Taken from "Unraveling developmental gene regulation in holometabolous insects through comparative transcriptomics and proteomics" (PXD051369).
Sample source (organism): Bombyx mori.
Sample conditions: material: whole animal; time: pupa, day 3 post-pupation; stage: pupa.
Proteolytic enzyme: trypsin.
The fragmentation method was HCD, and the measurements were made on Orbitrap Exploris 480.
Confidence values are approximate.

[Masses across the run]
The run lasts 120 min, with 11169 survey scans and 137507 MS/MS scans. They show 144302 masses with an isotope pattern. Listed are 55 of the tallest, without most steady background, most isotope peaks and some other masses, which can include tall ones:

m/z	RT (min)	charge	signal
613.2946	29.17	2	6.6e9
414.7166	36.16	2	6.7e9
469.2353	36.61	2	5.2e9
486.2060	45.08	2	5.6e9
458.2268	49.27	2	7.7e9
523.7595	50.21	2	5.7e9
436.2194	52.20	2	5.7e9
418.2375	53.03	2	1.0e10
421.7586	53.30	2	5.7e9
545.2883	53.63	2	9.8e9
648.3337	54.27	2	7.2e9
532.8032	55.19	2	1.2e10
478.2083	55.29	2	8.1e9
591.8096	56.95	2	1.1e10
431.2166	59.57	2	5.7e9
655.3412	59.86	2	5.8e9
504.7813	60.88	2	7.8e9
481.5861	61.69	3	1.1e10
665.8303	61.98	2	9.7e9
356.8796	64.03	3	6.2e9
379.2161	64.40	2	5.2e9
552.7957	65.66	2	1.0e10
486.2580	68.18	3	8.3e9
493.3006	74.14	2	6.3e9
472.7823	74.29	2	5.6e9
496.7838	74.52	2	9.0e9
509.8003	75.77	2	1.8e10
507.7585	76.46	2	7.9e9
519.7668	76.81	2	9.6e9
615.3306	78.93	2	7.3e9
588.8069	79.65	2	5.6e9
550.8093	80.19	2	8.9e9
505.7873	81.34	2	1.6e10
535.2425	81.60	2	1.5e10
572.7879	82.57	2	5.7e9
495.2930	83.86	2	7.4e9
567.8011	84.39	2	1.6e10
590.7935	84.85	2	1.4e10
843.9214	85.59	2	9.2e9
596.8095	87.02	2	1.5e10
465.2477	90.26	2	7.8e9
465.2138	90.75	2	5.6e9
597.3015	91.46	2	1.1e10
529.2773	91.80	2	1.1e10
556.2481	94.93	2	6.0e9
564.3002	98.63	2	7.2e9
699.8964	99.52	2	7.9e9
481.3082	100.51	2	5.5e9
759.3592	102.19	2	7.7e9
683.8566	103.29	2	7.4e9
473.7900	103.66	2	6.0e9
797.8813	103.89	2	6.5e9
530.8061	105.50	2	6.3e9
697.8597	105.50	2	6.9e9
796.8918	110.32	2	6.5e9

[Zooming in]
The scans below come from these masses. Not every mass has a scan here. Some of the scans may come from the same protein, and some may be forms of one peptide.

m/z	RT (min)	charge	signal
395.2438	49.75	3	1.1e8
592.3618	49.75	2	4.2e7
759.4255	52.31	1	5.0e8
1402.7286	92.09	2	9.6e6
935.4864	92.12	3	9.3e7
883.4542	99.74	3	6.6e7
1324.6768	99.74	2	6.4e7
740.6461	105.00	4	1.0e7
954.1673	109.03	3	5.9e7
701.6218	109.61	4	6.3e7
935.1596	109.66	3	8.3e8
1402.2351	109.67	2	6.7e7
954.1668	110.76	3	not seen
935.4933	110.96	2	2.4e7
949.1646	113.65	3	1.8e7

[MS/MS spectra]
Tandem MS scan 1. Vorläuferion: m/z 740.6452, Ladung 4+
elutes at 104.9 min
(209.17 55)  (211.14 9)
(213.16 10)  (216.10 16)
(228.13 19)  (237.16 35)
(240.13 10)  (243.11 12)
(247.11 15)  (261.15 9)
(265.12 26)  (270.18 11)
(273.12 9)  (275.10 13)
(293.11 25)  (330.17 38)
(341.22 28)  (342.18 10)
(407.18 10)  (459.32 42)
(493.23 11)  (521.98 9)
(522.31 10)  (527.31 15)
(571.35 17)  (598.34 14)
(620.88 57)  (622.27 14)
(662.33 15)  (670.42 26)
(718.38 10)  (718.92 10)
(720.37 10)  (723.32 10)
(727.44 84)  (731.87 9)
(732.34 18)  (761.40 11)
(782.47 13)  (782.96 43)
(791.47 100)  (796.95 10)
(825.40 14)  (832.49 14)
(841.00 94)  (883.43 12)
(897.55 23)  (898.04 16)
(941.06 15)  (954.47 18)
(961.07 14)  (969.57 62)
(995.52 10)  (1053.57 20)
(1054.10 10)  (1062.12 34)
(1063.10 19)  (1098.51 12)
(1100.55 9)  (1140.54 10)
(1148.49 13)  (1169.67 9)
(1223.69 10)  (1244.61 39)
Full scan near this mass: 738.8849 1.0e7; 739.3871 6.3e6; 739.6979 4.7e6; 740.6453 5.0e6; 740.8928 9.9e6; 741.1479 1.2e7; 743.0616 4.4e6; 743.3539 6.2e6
Interpretation: SLEYESQGQGSIVQNVVNNLIIDKRR (almost certain, 99%)
Source protein: Low molecular mass lipoprotein PBMHP-12 (P09335)
Fragment annotation:
791.47 → y13++
841.00 → y14++
727.44 → y12++
969.57 → y17++
620.88 → y10++
782.96 → y13-NH3++
459.32 → y3
330.17 → b3
1062.12 → y19++
341.22 → internal IVQ
670.42 → y11++
265.12 → internal EY-CO
293.11 → internal EY
897.55 → y15++
228.13 → internal VQ
571.35 → y9++
216.10 → internal SQ
941.06 → y16++
961.07 → y17-NH3++
832.49 → y14-NH3++
622.27 → b5
1148.49 → b11-H2O
275.10 → internal EY-H2O
782.47 → y13-H2O++
493.23 → b4
342.18 → internal VQN
718.92 → y12-NH3++
213.16 → internal IV
1169.67 → y21++
273.12 → internal SQG

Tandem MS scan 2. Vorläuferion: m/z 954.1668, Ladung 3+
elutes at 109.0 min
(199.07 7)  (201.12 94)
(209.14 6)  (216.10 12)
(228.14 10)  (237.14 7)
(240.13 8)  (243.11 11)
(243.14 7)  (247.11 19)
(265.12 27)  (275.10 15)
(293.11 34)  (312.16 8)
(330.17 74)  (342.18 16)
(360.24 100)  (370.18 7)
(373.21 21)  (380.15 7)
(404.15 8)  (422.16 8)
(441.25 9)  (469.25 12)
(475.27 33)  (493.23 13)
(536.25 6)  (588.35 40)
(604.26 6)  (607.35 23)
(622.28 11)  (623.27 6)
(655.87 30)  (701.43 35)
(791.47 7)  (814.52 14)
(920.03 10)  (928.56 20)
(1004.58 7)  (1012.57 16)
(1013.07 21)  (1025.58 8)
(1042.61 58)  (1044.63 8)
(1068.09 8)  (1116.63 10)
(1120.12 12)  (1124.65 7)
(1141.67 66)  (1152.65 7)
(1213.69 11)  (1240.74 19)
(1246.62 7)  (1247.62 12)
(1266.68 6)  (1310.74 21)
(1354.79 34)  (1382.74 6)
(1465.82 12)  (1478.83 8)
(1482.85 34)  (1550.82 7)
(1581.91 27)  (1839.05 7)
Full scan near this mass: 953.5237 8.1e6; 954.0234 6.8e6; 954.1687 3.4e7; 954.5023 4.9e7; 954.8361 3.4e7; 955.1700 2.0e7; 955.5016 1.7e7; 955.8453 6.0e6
Against scan 1, the neutral mass is about 99.07 Da lighter. Shared peaks include that scan's b3, b4 and b5. Moved by the same mass, divided by the ion's charge: scan 1's y3 to 360.24 (y2 here), y14++ to 791.47 (y13++ here), y17++ to 920.03 (y16++ here), y19++ to 1012.57 (y18++ here), y21++ to 1120.12 (y20++ here).
Interpretation: SLEYESQGQGSIVQNVVNNLIIDK(cam)R (more likely than not, 75%)
Source protein: Low molecular mass lipoprotein PBMHP-12 (P09335), if the peptide is right
Fragment annotation:
360.24 → y2
201.12 → b2
330.17 → b3
1141.67 → y9
1042.61 → y8
588.35 → y4
701.43 → y5
1482.85 → y12
1354.79 → y11
293.11 → internal EY
475.27 → y3
265.12 → internal EY-CO
1581.91 → y13
1013.07 → y18++ isotope
928.56 → y7
1240.74 → y10
342.18 → internal VQN
1012.57 → y18++
275.10 → internal EY-H2O
814.52 → y6
493.23 → b4
1465.82 → y12-NH3
1120.12 → y20++
216.10 → internal SQ
243.11 → internal QN
622.28 → b5
920.03 → y16++
228.14 → internal VQ
441.25 → internal VQNV
1025.58 → y8-NH3
404.15 → internal EYE-H2O
1068.09 → y19-NH3++
312.16 → b3-H2O
422.16 → internal EYE
1124.65 → y9-NH3
380.15 → internal YES
1839.05 → y16
243.14 → internal LE
791.47 → y13++
604.26 → b5-H2O

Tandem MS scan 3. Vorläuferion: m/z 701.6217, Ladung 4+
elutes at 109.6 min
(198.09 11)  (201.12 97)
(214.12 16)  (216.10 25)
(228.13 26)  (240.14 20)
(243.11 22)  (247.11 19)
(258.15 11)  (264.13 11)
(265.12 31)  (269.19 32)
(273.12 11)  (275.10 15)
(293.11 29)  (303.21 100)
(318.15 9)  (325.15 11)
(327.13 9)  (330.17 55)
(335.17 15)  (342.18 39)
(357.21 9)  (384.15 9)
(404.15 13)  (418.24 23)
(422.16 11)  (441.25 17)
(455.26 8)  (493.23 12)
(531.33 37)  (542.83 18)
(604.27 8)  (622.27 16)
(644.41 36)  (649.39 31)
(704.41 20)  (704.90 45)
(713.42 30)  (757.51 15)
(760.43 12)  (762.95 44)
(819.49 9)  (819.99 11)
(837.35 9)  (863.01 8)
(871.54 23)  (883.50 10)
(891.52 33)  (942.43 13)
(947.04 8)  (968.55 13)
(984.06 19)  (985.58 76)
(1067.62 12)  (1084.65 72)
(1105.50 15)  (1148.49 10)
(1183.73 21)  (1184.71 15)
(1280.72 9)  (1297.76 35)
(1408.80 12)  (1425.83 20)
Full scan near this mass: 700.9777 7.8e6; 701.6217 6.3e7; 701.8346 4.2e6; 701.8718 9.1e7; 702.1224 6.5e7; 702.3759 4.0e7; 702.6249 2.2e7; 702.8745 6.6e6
Relative to scan 1, this peptide measures about 156.09 Da lighter. Shared peaks include that scan's b3, b4 and b5. Shifted by that mass, divided by the ion's charge: scan 1's y10++ to 542.83 (y9++ here), y12++ to 649.39 (y11++ here), y13++ to 713.42 (y12++ here), y14++ to 762.95 (y13++ here), y15++ to 819.49 (y14++ here).
Interpretation: SLEYESQGQGSIVQNVVNNLIIDKR (almost certain, 99%)
Source protein: Low molecular mass lipoprotein PBMHP-12 (P09335)
Fragment annotation:
303.21 → y2
201.12 → b2
985.58 → y8
1084.65 → y9
330.17 → b3
704.90 → y12-NH3++
762.95 → y13++
342.18 → internal VQN
531.33 → y4
644.41 → y5
1297.76 → y11
891.52 → y16++
649.39 → y11++
265.12 → internal EY-CO
713.42 → y12++
293.11 → internal EY
228.13 → internal VQ
216.10 → internal SQ
418.24 → y3
871.54 → y7
243.11 → internal QN
1183.73 → y10
1425.83 → y12
240.14 → internal GSI-H2O
704.41 → y12-H2O++
984.06 → y18++
542.83 → y9++
441.25 → internal VQNV
622.27 → b5
214.12 → internal NV
275.10 → internal EY-H2O
404.15 → internal EYE-H2O
968.55 → y8-NH3
1067.62 → y9-NH3
493.23 → b4
1408.80 → y12-NH3
258.15 → internal GSI
819.99 → y14++ isotope
422.16 → internal EYE
273.12 → internal SQG
198.09 → internal SQ-H2O
1148.49 → b11-H2O
1280.72 → y11-NH3
819.49 → y14++
357.21 → internal IDK
455.26 → internal IVQN
947.04 → y17-NH3++
863.01 → y15++
604.27 → b5-H2O

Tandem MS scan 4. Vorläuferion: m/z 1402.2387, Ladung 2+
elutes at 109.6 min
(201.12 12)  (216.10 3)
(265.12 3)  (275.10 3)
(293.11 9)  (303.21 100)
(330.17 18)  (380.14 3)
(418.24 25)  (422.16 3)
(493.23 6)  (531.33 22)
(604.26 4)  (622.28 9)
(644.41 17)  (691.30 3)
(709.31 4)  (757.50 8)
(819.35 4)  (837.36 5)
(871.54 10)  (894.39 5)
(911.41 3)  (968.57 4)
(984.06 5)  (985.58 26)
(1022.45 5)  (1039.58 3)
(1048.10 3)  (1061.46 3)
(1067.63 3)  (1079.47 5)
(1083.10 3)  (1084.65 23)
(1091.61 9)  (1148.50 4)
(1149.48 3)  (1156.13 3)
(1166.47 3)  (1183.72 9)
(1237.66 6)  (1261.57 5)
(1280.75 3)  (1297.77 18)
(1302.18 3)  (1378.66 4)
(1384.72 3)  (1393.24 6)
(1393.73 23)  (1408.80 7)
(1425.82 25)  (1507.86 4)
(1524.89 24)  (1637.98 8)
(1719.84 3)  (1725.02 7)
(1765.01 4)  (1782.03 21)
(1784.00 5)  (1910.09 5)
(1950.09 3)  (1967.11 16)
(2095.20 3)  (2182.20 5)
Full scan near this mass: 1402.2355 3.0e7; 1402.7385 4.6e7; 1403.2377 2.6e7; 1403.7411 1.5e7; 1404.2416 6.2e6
The same neutral mass as scan 3, in a different charge state and at about the same time. The peaks in common include that scan's y5, y7, y8, y9, y10, y11, y12 and y18++.
Interpretation: SLEYESQGQGSIVQNVVNNLIIDKR (almost certain, 99%)
Source protein: Low molecular mass lipoprotein PBMHP-12 (P09335)
Fragment annotation:
303.21 → y2
985.58 → y8
418.24 → y3
1425.82 → y12
1524.89 → y13
1084.65 → y9
1393.73 → precursor-NH3++
531.33 → y4
1782.03 → y16
330.17 → b3
1297.77 → y11
644.41 → y5
1967.11 → y18
201.12 → b2
871.54 → y7
1091.61 → y20++
1183.72 → y10
293.11 → internal EY
622.28 → b5
1637.98 → y14
757.50 → y6
1408.80 → y12-NH3
1725.02 → y15
1393.24 → precursor-H2O++
493.23 → b4
1237.66 → y22++
1022.45 → b9
894.39 → b8
1261.57 → b12-H2O
2182.20 → y20
837.36 → b7
1079.47 → b10
984.06 → y18++
1910.09 → y17
709.31 → b6
604.26 → b5-H2O
819.35 → b7-H2O
1148.50 → b11-H2O
968.57 → y8-NH3
1378.66 → b13
1507.86 → y13-NH3
1765.01 → y16-NH3
691.30 → b6-H2O
1039.58 → y19-NH3++
1280.75 → y11-NH3
1156.13 → y21++
1950.09 → y18-NH3
216.10 → internal SQ
1719.84 → b16
422.16 → internal EYE
1149.48 → b11-NH3
265.12 → internal EY-CO
1083.10 → y20-NH3++
275.10 → internal EY-H2O
1048.10 → y19++
1302.18 → y23++
380.14 → internal YES
1061.46 → b10-H2O
1067.63 → y9-NH3
2095.20 → y19

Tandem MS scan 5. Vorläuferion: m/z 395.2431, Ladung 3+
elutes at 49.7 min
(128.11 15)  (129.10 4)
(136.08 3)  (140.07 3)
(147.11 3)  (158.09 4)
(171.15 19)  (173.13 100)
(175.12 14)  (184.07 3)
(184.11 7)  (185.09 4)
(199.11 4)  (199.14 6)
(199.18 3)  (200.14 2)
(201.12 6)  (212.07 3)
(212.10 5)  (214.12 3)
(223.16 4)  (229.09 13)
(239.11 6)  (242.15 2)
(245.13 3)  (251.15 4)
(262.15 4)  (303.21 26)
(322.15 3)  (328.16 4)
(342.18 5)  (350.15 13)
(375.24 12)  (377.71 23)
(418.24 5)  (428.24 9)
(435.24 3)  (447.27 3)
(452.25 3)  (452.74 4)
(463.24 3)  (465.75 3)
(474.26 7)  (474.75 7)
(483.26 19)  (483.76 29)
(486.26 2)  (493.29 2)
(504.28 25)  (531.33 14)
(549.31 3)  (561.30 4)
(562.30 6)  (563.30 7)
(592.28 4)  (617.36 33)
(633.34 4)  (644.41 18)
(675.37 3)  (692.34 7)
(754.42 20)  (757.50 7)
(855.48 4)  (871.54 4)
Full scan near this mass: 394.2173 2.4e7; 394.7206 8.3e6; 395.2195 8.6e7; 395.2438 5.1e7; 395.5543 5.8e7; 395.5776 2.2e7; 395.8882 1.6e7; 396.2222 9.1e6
Relative to scan 3, the neutral mass is about 1619.75 Da lighter. The peaks in common include that scan's y2, y3, y4, y5 and y7.
Interpretation: VVNNLIIDKR (almost certain, 99%)
Source protein: Low molecular mass lipoprotein PBMHP-12 (P09335)
Fragment annotation:
303.21 → y2
171.15 → a2
644.41 → y5
175.12 → y1
531.33 → y4
757.50 → y6
199.14 → b2
418.24 → y3
158.09 → y1-NH3
871.54 → y7
493.29 → y8++

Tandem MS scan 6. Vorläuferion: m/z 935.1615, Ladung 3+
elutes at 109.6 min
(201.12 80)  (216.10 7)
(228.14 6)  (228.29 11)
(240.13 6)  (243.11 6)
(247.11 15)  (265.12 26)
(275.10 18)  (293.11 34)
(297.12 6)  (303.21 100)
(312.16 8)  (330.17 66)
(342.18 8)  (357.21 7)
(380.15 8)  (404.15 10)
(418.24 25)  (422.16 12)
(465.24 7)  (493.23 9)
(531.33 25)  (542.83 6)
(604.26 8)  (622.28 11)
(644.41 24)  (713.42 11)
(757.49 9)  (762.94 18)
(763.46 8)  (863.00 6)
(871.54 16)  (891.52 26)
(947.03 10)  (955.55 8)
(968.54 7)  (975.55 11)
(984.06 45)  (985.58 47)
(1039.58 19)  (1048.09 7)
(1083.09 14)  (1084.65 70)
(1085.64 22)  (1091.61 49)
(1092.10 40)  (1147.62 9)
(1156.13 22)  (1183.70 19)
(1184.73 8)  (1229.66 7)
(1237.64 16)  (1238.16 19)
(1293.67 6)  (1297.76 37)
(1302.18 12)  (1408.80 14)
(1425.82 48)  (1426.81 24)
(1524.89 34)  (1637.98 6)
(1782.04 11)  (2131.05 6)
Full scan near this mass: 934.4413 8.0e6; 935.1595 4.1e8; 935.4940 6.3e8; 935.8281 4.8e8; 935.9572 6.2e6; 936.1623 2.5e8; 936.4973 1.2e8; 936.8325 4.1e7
Same neutral mass as scan 4, in a different charge state and at about the same time. Recurring here: scan 4's y14, y16, y18++, y19++, y20++, y21++, y22++ and y23++.
Interpretation: SLEYESQGQGSIVQNVVNNLIIDKR (almost certain, 99%)
Source protein: Low molecular mass lipoprotein PBMHP-12 (P09335)
Fragment annotation:
303.21 → y2
201.12 → b2
1084.65 → y9
330.17 → b3
1091.61 → y20++
1425.82 → y12
985.58 → y8
984.06 → y18++
1297.76 → y11
1524.89 → y13
293.11 → internal EY
265.12 → internal EY-CO
891.52 → y16++
418.24 → y3
531.33 → y4
644.41 → y5
1156.13 → y21++
1039.58 → y19-NH3++
1183.70 → y10
762.94 → y13++
275.10 → internal EY-H2O
871.54 → y7
1237.64 → y22++
1408.80 → y12-NH3
1083.09 → y20-NH3++
422.16 → internal EYE
1302.18 → y23++
975.55 → y18-NH3++
622.28 → b5
1782.04 → y16
713.42 → y12++
404.15 → internal EYE-H2O
947.03 → y17-NH3++
493.23 → b4
1147.62 → y21-NH3++
757.49 → y6
342.18 → internal VQN
955.55 → y17++
380.15 → internal YES
312.16 → b3-H2O
604.26 → b5-H2O
216.10 → internal SQ
968.54 → y8-NH3
1048.09 → y19++
357.21 → internal IDK
465.24 → a4
1637.98 → y14
1293.67 → y23-NH3++
228.14 → internal VQ
542.83 → y9++
243.11 → internal QN
863.00 → y15++

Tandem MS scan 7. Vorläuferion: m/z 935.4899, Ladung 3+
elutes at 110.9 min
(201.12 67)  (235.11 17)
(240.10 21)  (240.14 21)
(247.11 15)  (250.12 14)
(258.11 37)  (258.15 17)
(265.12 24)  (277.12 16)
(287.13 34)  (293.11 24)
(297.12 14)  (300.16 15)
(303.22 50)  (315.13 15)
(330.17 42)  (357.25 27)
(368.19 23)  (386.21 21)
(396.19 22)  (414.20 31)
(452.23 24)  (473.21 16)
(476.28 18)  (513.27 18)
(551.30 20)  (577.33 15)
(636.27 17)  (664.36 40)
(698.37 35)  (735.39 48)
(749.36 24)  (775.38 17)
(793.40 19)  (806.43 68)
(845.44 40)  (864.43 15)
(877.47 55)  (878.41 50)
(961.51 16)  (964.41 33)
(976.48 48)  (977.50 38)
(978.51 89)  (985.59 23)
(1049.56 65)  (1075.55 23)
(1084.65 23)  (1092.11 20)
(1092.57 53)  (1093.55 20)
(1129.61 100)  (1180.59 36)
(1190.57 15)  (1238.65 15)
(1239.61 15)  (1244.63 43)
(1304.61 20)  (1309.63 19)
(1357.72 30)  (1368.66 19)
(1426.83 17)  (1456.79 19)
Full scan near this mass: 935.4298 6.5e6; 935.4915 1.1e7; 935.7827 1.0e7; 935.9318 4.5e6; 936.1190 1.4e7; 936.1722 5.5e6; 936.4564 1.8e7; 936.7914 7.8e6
Compared with scan 4, this peptide measures about 0.99 Da heavier. Shared peaks include that scan's b2, b3, y2, y8 and y9. Shifted by that mass, divided by the ion's charge: that scan's y12 to 1426.83, y20++ to 1092.11.
Interpretation: SLEYESQGQGSIVQN(deam)VVNNLIIDKR (more likely than not, 75%); SLEYESQGQGSIVQ(deam)NVVNNLIIDKR (less likely, 10%)
Same sequence; the site is what is uncertain.
Source protein: Low molecular mass lipoprotein PBMHP-12 (P09335)
Fragment annotation (top candidate):
201.12 → b2
303.22 → y2
330.17 → b3
1084.65 → y9
985.59 → y8
1092.11 → y20++
1426.83 → y12

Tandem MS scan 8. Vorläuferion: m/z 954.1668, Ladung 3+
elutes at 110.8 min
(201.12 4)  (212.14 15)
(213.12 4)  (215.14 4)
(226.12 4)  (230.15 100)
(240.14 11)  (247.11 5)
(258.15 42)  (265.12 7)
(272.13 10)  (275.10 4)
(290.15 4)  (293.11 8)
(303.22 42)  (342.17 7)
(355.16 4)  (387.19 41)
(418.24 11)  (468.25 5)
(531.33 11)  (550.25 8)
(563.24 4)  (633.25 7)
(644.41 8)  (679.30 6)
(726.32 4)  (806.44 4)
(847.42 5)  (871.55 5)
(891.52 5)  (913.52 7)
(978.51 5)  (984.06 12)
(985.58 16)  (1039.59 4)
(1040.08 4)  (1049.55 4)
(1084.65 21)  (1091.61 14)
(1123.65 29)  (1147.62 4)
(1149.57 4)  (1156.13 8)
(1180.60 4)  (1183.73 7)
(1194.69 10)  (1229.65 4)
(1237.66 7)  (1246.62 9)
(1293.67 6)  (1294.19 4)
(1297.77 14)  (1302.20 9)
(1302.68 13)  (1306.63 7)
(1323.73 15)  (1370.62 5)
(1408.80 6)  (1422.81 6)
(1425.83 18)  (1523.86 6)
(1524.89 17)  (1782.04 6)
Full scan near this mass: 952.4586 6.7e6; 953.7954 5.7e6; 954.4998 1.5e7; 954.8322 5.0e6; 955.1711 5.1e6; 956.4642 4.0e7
Relative to scan 4, this peptide measures about 57.02 Da heavier. Recurring here: that scan's y11, y12, y13, y16, y18++, y20++, y21++ and y22++. Moved by the same mass: that scan's b2 to 258.15, b3 to 387.19, b4 to 550.25, b5 to 679.30.
Interpretation: (cam)-SLEYESQGQGSIVQNVVNNLIIDKR (more likely than not, 70%)
Source protein: Low molecular mass lipoprotein PBMHP-12 (P09335), if the peptide is right
Fragment annotation:
230.15 → a2
258.15 → b2
303.22 → y2
387.19 → b3
1084.65 → y9
1425.83 → y12
1524.89 → y13
985.58 → y8
1091.61 → y20++
1297.77 → y11
984.06 → y18++
240.14 → b2-H2O
418.24 → y3
531.33 → y4
293.11 → internal EY
644.41 → y5
550.25 → b4
1156.13 → y21++
1237.66 → y22++
265.12 → internal EY-CO
1183.73 → y10
1408.80 → y12-NH3
1293.67 → y23-NH3++
1782.04 → y16
679.30 → b5
871.55 → y7
891.52 → y16++
275.10 → internal EY-H2O
201.12 → internal SI
1147.62 → y21-NH3++

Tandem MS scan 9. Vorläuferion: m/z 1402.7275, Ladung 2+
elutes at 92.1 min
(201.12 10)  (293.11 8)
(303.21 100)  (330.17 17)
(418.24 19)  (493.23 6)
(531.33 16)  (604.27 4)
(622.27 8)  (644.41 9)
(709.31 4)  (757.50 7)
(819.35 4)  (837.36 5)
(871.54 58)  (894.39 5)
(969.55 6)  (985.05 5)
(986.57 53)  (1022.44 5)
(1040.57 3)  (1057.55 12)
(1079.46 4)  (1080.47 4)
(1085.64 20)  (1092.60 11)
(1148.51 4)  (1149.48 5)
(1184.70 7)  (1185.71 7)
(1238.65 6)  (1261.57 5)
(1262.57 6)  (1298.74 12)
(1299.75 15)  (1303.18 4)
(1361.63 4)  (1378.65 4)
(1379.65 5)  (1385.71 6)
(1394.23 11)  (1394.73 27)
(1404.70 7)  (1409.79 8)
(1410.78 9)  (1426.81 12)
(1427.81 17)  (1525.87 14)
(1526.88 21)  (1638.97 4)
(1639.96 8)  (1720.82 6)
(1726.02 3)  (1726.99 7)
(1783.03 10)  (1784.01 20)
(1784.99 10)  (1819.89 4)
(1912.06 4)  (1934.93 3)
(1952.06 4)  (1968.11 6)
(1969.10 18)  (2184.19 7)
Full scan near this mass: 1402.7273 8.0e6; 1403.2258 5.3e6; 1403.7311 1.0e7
Against scan 4, this peptide measures about 0.98 Da heavier. The peaks in common include that scan's b10, b13, y2, y3, y4, y5, y6 and y7. Shifted by that mass: scan 4's y8 to 986.57, y9 to 1085.64, y10 to 1184.70, y11 to 1298.74, y12 to 1426.81.
Interpretation: SLEYESQGQGSIVQNVVN(deam)NLIIDKR (almost certain, 98%)
Source protein: Low molecular mass lipoprotein PBMHP-12 (P09335)
Fragment annotation:
303.21 → y2
871.54 → y7
986.57 → y8
1526.88 → y13 isotope
1085.64 → y9
418.24 → y3
1427.81 → y12 isotope
330.17 → b3
531.33 → y4
1299.75 → y11 isotope
1525.87 → y13
1298.74 → y11
1426.81 → y12
201.12 → b2
1783.03 → y16
1410.78 → y12-NH3 isotope
644.41 → y5
1409.79 → y12-NH3
622.27 → b5
293.11 → internal EY
1639.96 → y14 isotope
1185.71 → y10 isotope
757.50 → y6
1184.70 → y10
1968.11 → y18
1262.57 → b12-NH3
493.23 → b4
1261.57 → b12-H2O
1022.44 → b9
894.39 → b8
837.36 → b7
1149.48 → b11-NH3
1379.65 → b13 isotope
1638.97 → y14
1080.47 → b10 isotope
709.31 → b6
604.27 → b5-H2O
1079.46 → b10
1378.65 → b13
819.35 → b7-H2O
1361.63 → b13-NH3

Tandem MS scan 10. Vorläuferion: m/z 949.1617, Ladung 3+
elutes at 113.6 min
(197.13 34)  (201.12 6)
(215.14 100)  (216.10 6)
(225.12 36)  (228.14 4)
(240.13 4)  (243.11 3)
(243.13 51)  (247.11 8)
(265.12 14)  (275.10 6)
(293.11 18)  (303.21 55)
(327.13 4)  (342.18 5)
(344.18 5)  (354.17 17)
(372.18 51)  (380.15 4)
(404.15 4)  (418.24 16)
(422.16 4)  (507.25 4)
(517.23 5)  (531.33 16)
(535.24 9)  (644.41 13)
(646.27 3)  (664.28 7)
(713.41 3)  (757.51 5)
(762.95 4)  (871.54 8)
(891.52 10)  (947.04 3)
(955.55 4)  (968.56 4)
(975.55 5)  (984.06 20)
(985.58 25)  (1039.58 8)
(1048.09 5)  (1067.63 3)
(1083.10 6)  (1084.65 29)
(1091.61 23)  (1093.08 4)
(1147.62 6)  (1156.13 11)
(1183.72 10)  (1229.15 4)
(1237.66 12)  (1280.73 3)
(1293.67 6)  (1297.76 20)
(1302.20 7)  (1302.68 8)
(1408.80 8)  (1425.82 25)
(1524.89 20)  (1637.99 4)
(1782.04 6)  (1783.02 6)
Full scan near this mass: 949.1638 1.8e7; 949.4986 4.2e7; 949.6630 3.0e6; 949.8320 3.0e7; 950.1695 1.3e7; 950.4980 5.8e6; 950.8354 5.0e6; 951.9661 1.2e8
Against scan 4, this peptide measures about 42.00 Da heavier. The peaks in common include scan 4's y13, y14, y16, y18++, y19++, y20++, y21++ and y22++. Moved by the same mass: scan 4's b3 to 372.18, b4 to 535.24, b5 to 664.28.
Interpretation: (ac)-SLEYESQGQGSIVQNVVNNLIIDKR (highly likely, 85%)
Source protein: Low molecular mass lipoprotein PBMHP-12 (P09335)
Fragment annotation:
215.14 → a2
303.21 → y2
372.18 → b3
243.13 → b2
225.12 → b2-H2O
1084.65 → y9
1425.82 → y12
985.58 → y8
1091.61 → y20++
1297.76 → y11
984.06 → y18++
1524.89 → y13
293.11 → internal EY
354.17 → b3-H2O
531.33 → y4
418.24 → y3
265.12 → internal EY-CO
644.41 → y5
1237.66 → y22++
1156.13 → y21++
891.52 → y16++
1183.72 → y10
535.24 → b4
871.54 → y7
1039.58 → y19-NH3++
1408.80 → y12-NH3
664.28 → b5
1782.04 → y16
275.10 → internal EY-H2O
1147.62 → y21-NH3++
216.10 → internal SQ
201.12 → internal SI
1293.67 → y23-NH3++
1048.09 → y19++
342.18 → internal VQN
975.55 → y18-NH3++
517.23 → b4-H2O
344.18 → a3
1637.99 → y14
955.55 → y17++
762.95 → y13++
380.15 → internal YES
228.14 → internal VQ
422.16 → internal EYE
968.56 → y8-NH3
1229.15 → y22-NH3++
507.25 → a4
404.15 → internal EYE-H2O
646.27 → b5-H2O
1280.73 → y11-NH3
947.04 → y17-NH3++
713.41 → y12++
243.11 → internal QN
1067.63 → y9-NH3

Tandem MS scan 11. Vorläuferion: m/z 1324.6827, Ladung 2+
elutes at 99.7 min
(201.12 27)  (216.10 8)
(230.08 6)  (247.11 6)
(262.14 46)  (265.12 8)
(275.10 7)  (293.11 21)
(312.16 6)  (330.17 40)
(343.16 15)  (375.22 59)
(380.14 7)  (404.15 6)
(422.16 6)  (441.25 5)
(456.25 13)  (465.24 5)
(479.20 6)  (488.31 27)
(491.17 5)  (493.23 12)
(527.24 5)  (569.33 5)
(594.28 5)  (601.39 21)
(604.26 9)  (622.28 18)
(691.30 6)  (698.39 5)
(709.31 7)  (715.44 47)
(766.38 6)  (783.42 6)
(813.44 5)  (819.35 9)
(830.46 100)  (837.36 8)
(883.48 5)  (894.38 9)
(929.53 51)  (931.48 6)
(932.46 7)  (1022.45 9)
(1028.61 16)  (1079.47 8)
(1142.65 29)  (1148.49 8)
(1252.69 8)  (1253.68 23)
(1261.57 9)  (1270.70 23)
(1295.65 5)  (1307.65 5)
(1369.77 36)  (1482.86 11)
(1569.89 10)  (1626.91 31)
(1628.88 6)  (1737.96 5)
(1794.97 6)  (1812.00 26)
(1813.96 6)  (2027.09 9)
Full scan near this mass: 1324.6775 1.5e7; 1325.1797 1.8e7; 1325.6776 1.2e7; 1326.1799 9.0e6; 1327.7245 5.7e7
Against scan 9, the neutral mass is about 156.09 Da lighter. Recurring here: that scan's b2, b3, b4, b5, b6, b8, b9 and b10. Shifted by that mass: that scan's y5 to 488.31 (y4 here), y7 to 715.44 (y6 here), y8 to 830.46 (y7 here), y9 to 929.53 (y8 here), y10 to 1028.61 (y9 here).
Interpretation: SLEYESQGQGSIVQNVVN(deam)NLIIDK (highly likely, 95%)
Source protein: Low molecular mass lipoprotein PBMHP-12 (P09335)
Fragment annotation:
830.46 → y7
375.22 → y3
929.53 → y8
715.44 → y6
262.14 → y2
330.17 → b3
1369.77 → y12
1626.91 → y15
1142.65 → y10
201.12 → b2
488.31 → y4
1812.00 → y17
1270.70 → y11
1253.68 → y11-NH3
293.11 → internal EY
601.39 → y5
622.28 → b5
1028.61 → y9
343.16 → internal N(deam)NL
456.25 → internal N(deam)NLI
493.23 → b4
1482.86 → y13
1569.89 → y14
894.38 → b8
2027.09 → y19
604.26 → b5-H2O
819.35 → b7-H2O
1261.57 → b12-H2O
1022.45 → b9
1079.47 → b10
1148.49 → b11-H2O
216.10 → internal SQ
265.12 → internal EY-CO
1252.69 → y11-H2O
275.10 → internal EY-H2O
709.31 → b6
380.14 → internal YES
1794.97 → y17-NH3
422.16 → internal EYE
404.15 → internal EYE-H2O
691.30 → b6-H2O
312.16 → b3-H2O
230.08 → internal N(deam)N
594.28 → a5
441.25 → internal VQNV
465.24 → a4
813.44 → y7-NH3

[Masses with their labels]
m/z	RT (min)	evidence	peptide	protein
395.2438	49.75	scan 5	VVNNLIIDKR	Low molecular mass lipoprotein PBMHP-12 (P09335)
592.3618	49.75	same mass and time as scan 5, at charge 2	VVNNLIIDKR	Low molecular mass lipoprotein PBMHP-12 (P09335)
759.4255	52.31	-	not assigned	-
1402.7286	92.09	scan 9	SLEYESQGQGSIVQNVVN(deam)NLIIDKR	Low molecular mass lipoprotein PBMHP-12 (P09335)
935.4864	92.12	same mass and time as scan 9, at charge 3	SLEYESQGQGSIVQNVVN(deam)NLIIDKR	Low molecular mass lipoprotein PBMHP-12 (P09335)
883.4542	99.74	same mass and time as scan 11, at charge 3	SLEYESQGQGSIVQNVVN(deam)NLIIDK	Low molecular mass lipoprotein PBMHP-12 (P09335)
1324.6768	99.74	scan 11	SLEYESQGQGSIVQNVVN(deam)NLIIDK	Low molecular mass lipoprotein PBMHP-12 (P09335)
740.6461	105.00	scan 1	SLEYESQGQGSIVQNVVNNLIIDKRR	Low molecular mass lipoprotein PBMHP-12 (P09335)
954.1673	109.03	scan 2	SLEYESQGQGSIVQNVVNNLIIDK(cam)R (uncertain)	Low molecular mass lipoprotein PBMHP-12 (P09335), if the peptide is right
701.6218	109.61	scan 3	SLEYESQGQGSIVQNVVNNLIIDKR	Low molecular mass lipoprotein PBMHP-12 (P09335)
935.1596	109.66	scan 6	SLEYESQGQGSIVQNVVNNLIIDKR	Low molecular mass lipoprotein PBMHP-12 (P09335)
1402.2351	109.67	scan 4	SLEYESQGQGSIVQNVVNNLIIDKR	Low molecular mass lipoprotein PBMHP-12 (P09335)
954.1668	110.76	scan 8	(cam)-SLEYESQGQGSIVQNVVNNLIIDKR (uncertain)	Low molecular mass lipoprotein PBMHP-12 (P09335), if the peptide is right
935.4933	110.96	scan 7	SLEYESQGQGSIVQN(deam)VVNNLIIDKR (site uncertain)	Low molecular mass lipoprotein PBMHP-12 (P09335)
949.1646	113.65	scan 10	(ac)-SLEYESQGQGSIVQNVVNNLIIDKR	Low molecular mass lipoprotein PBMHP-12 (P09335)

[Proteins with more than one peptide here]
- Scans 1, 3, 4, 5, 6, 7, 9, 10 and 11: 4 peptides of Low molecular mass lipoprotein PBMHP-12 (P09335). These scans cover residues 53-78 of its 264 residues. Scans 2 and 8 may belong here too.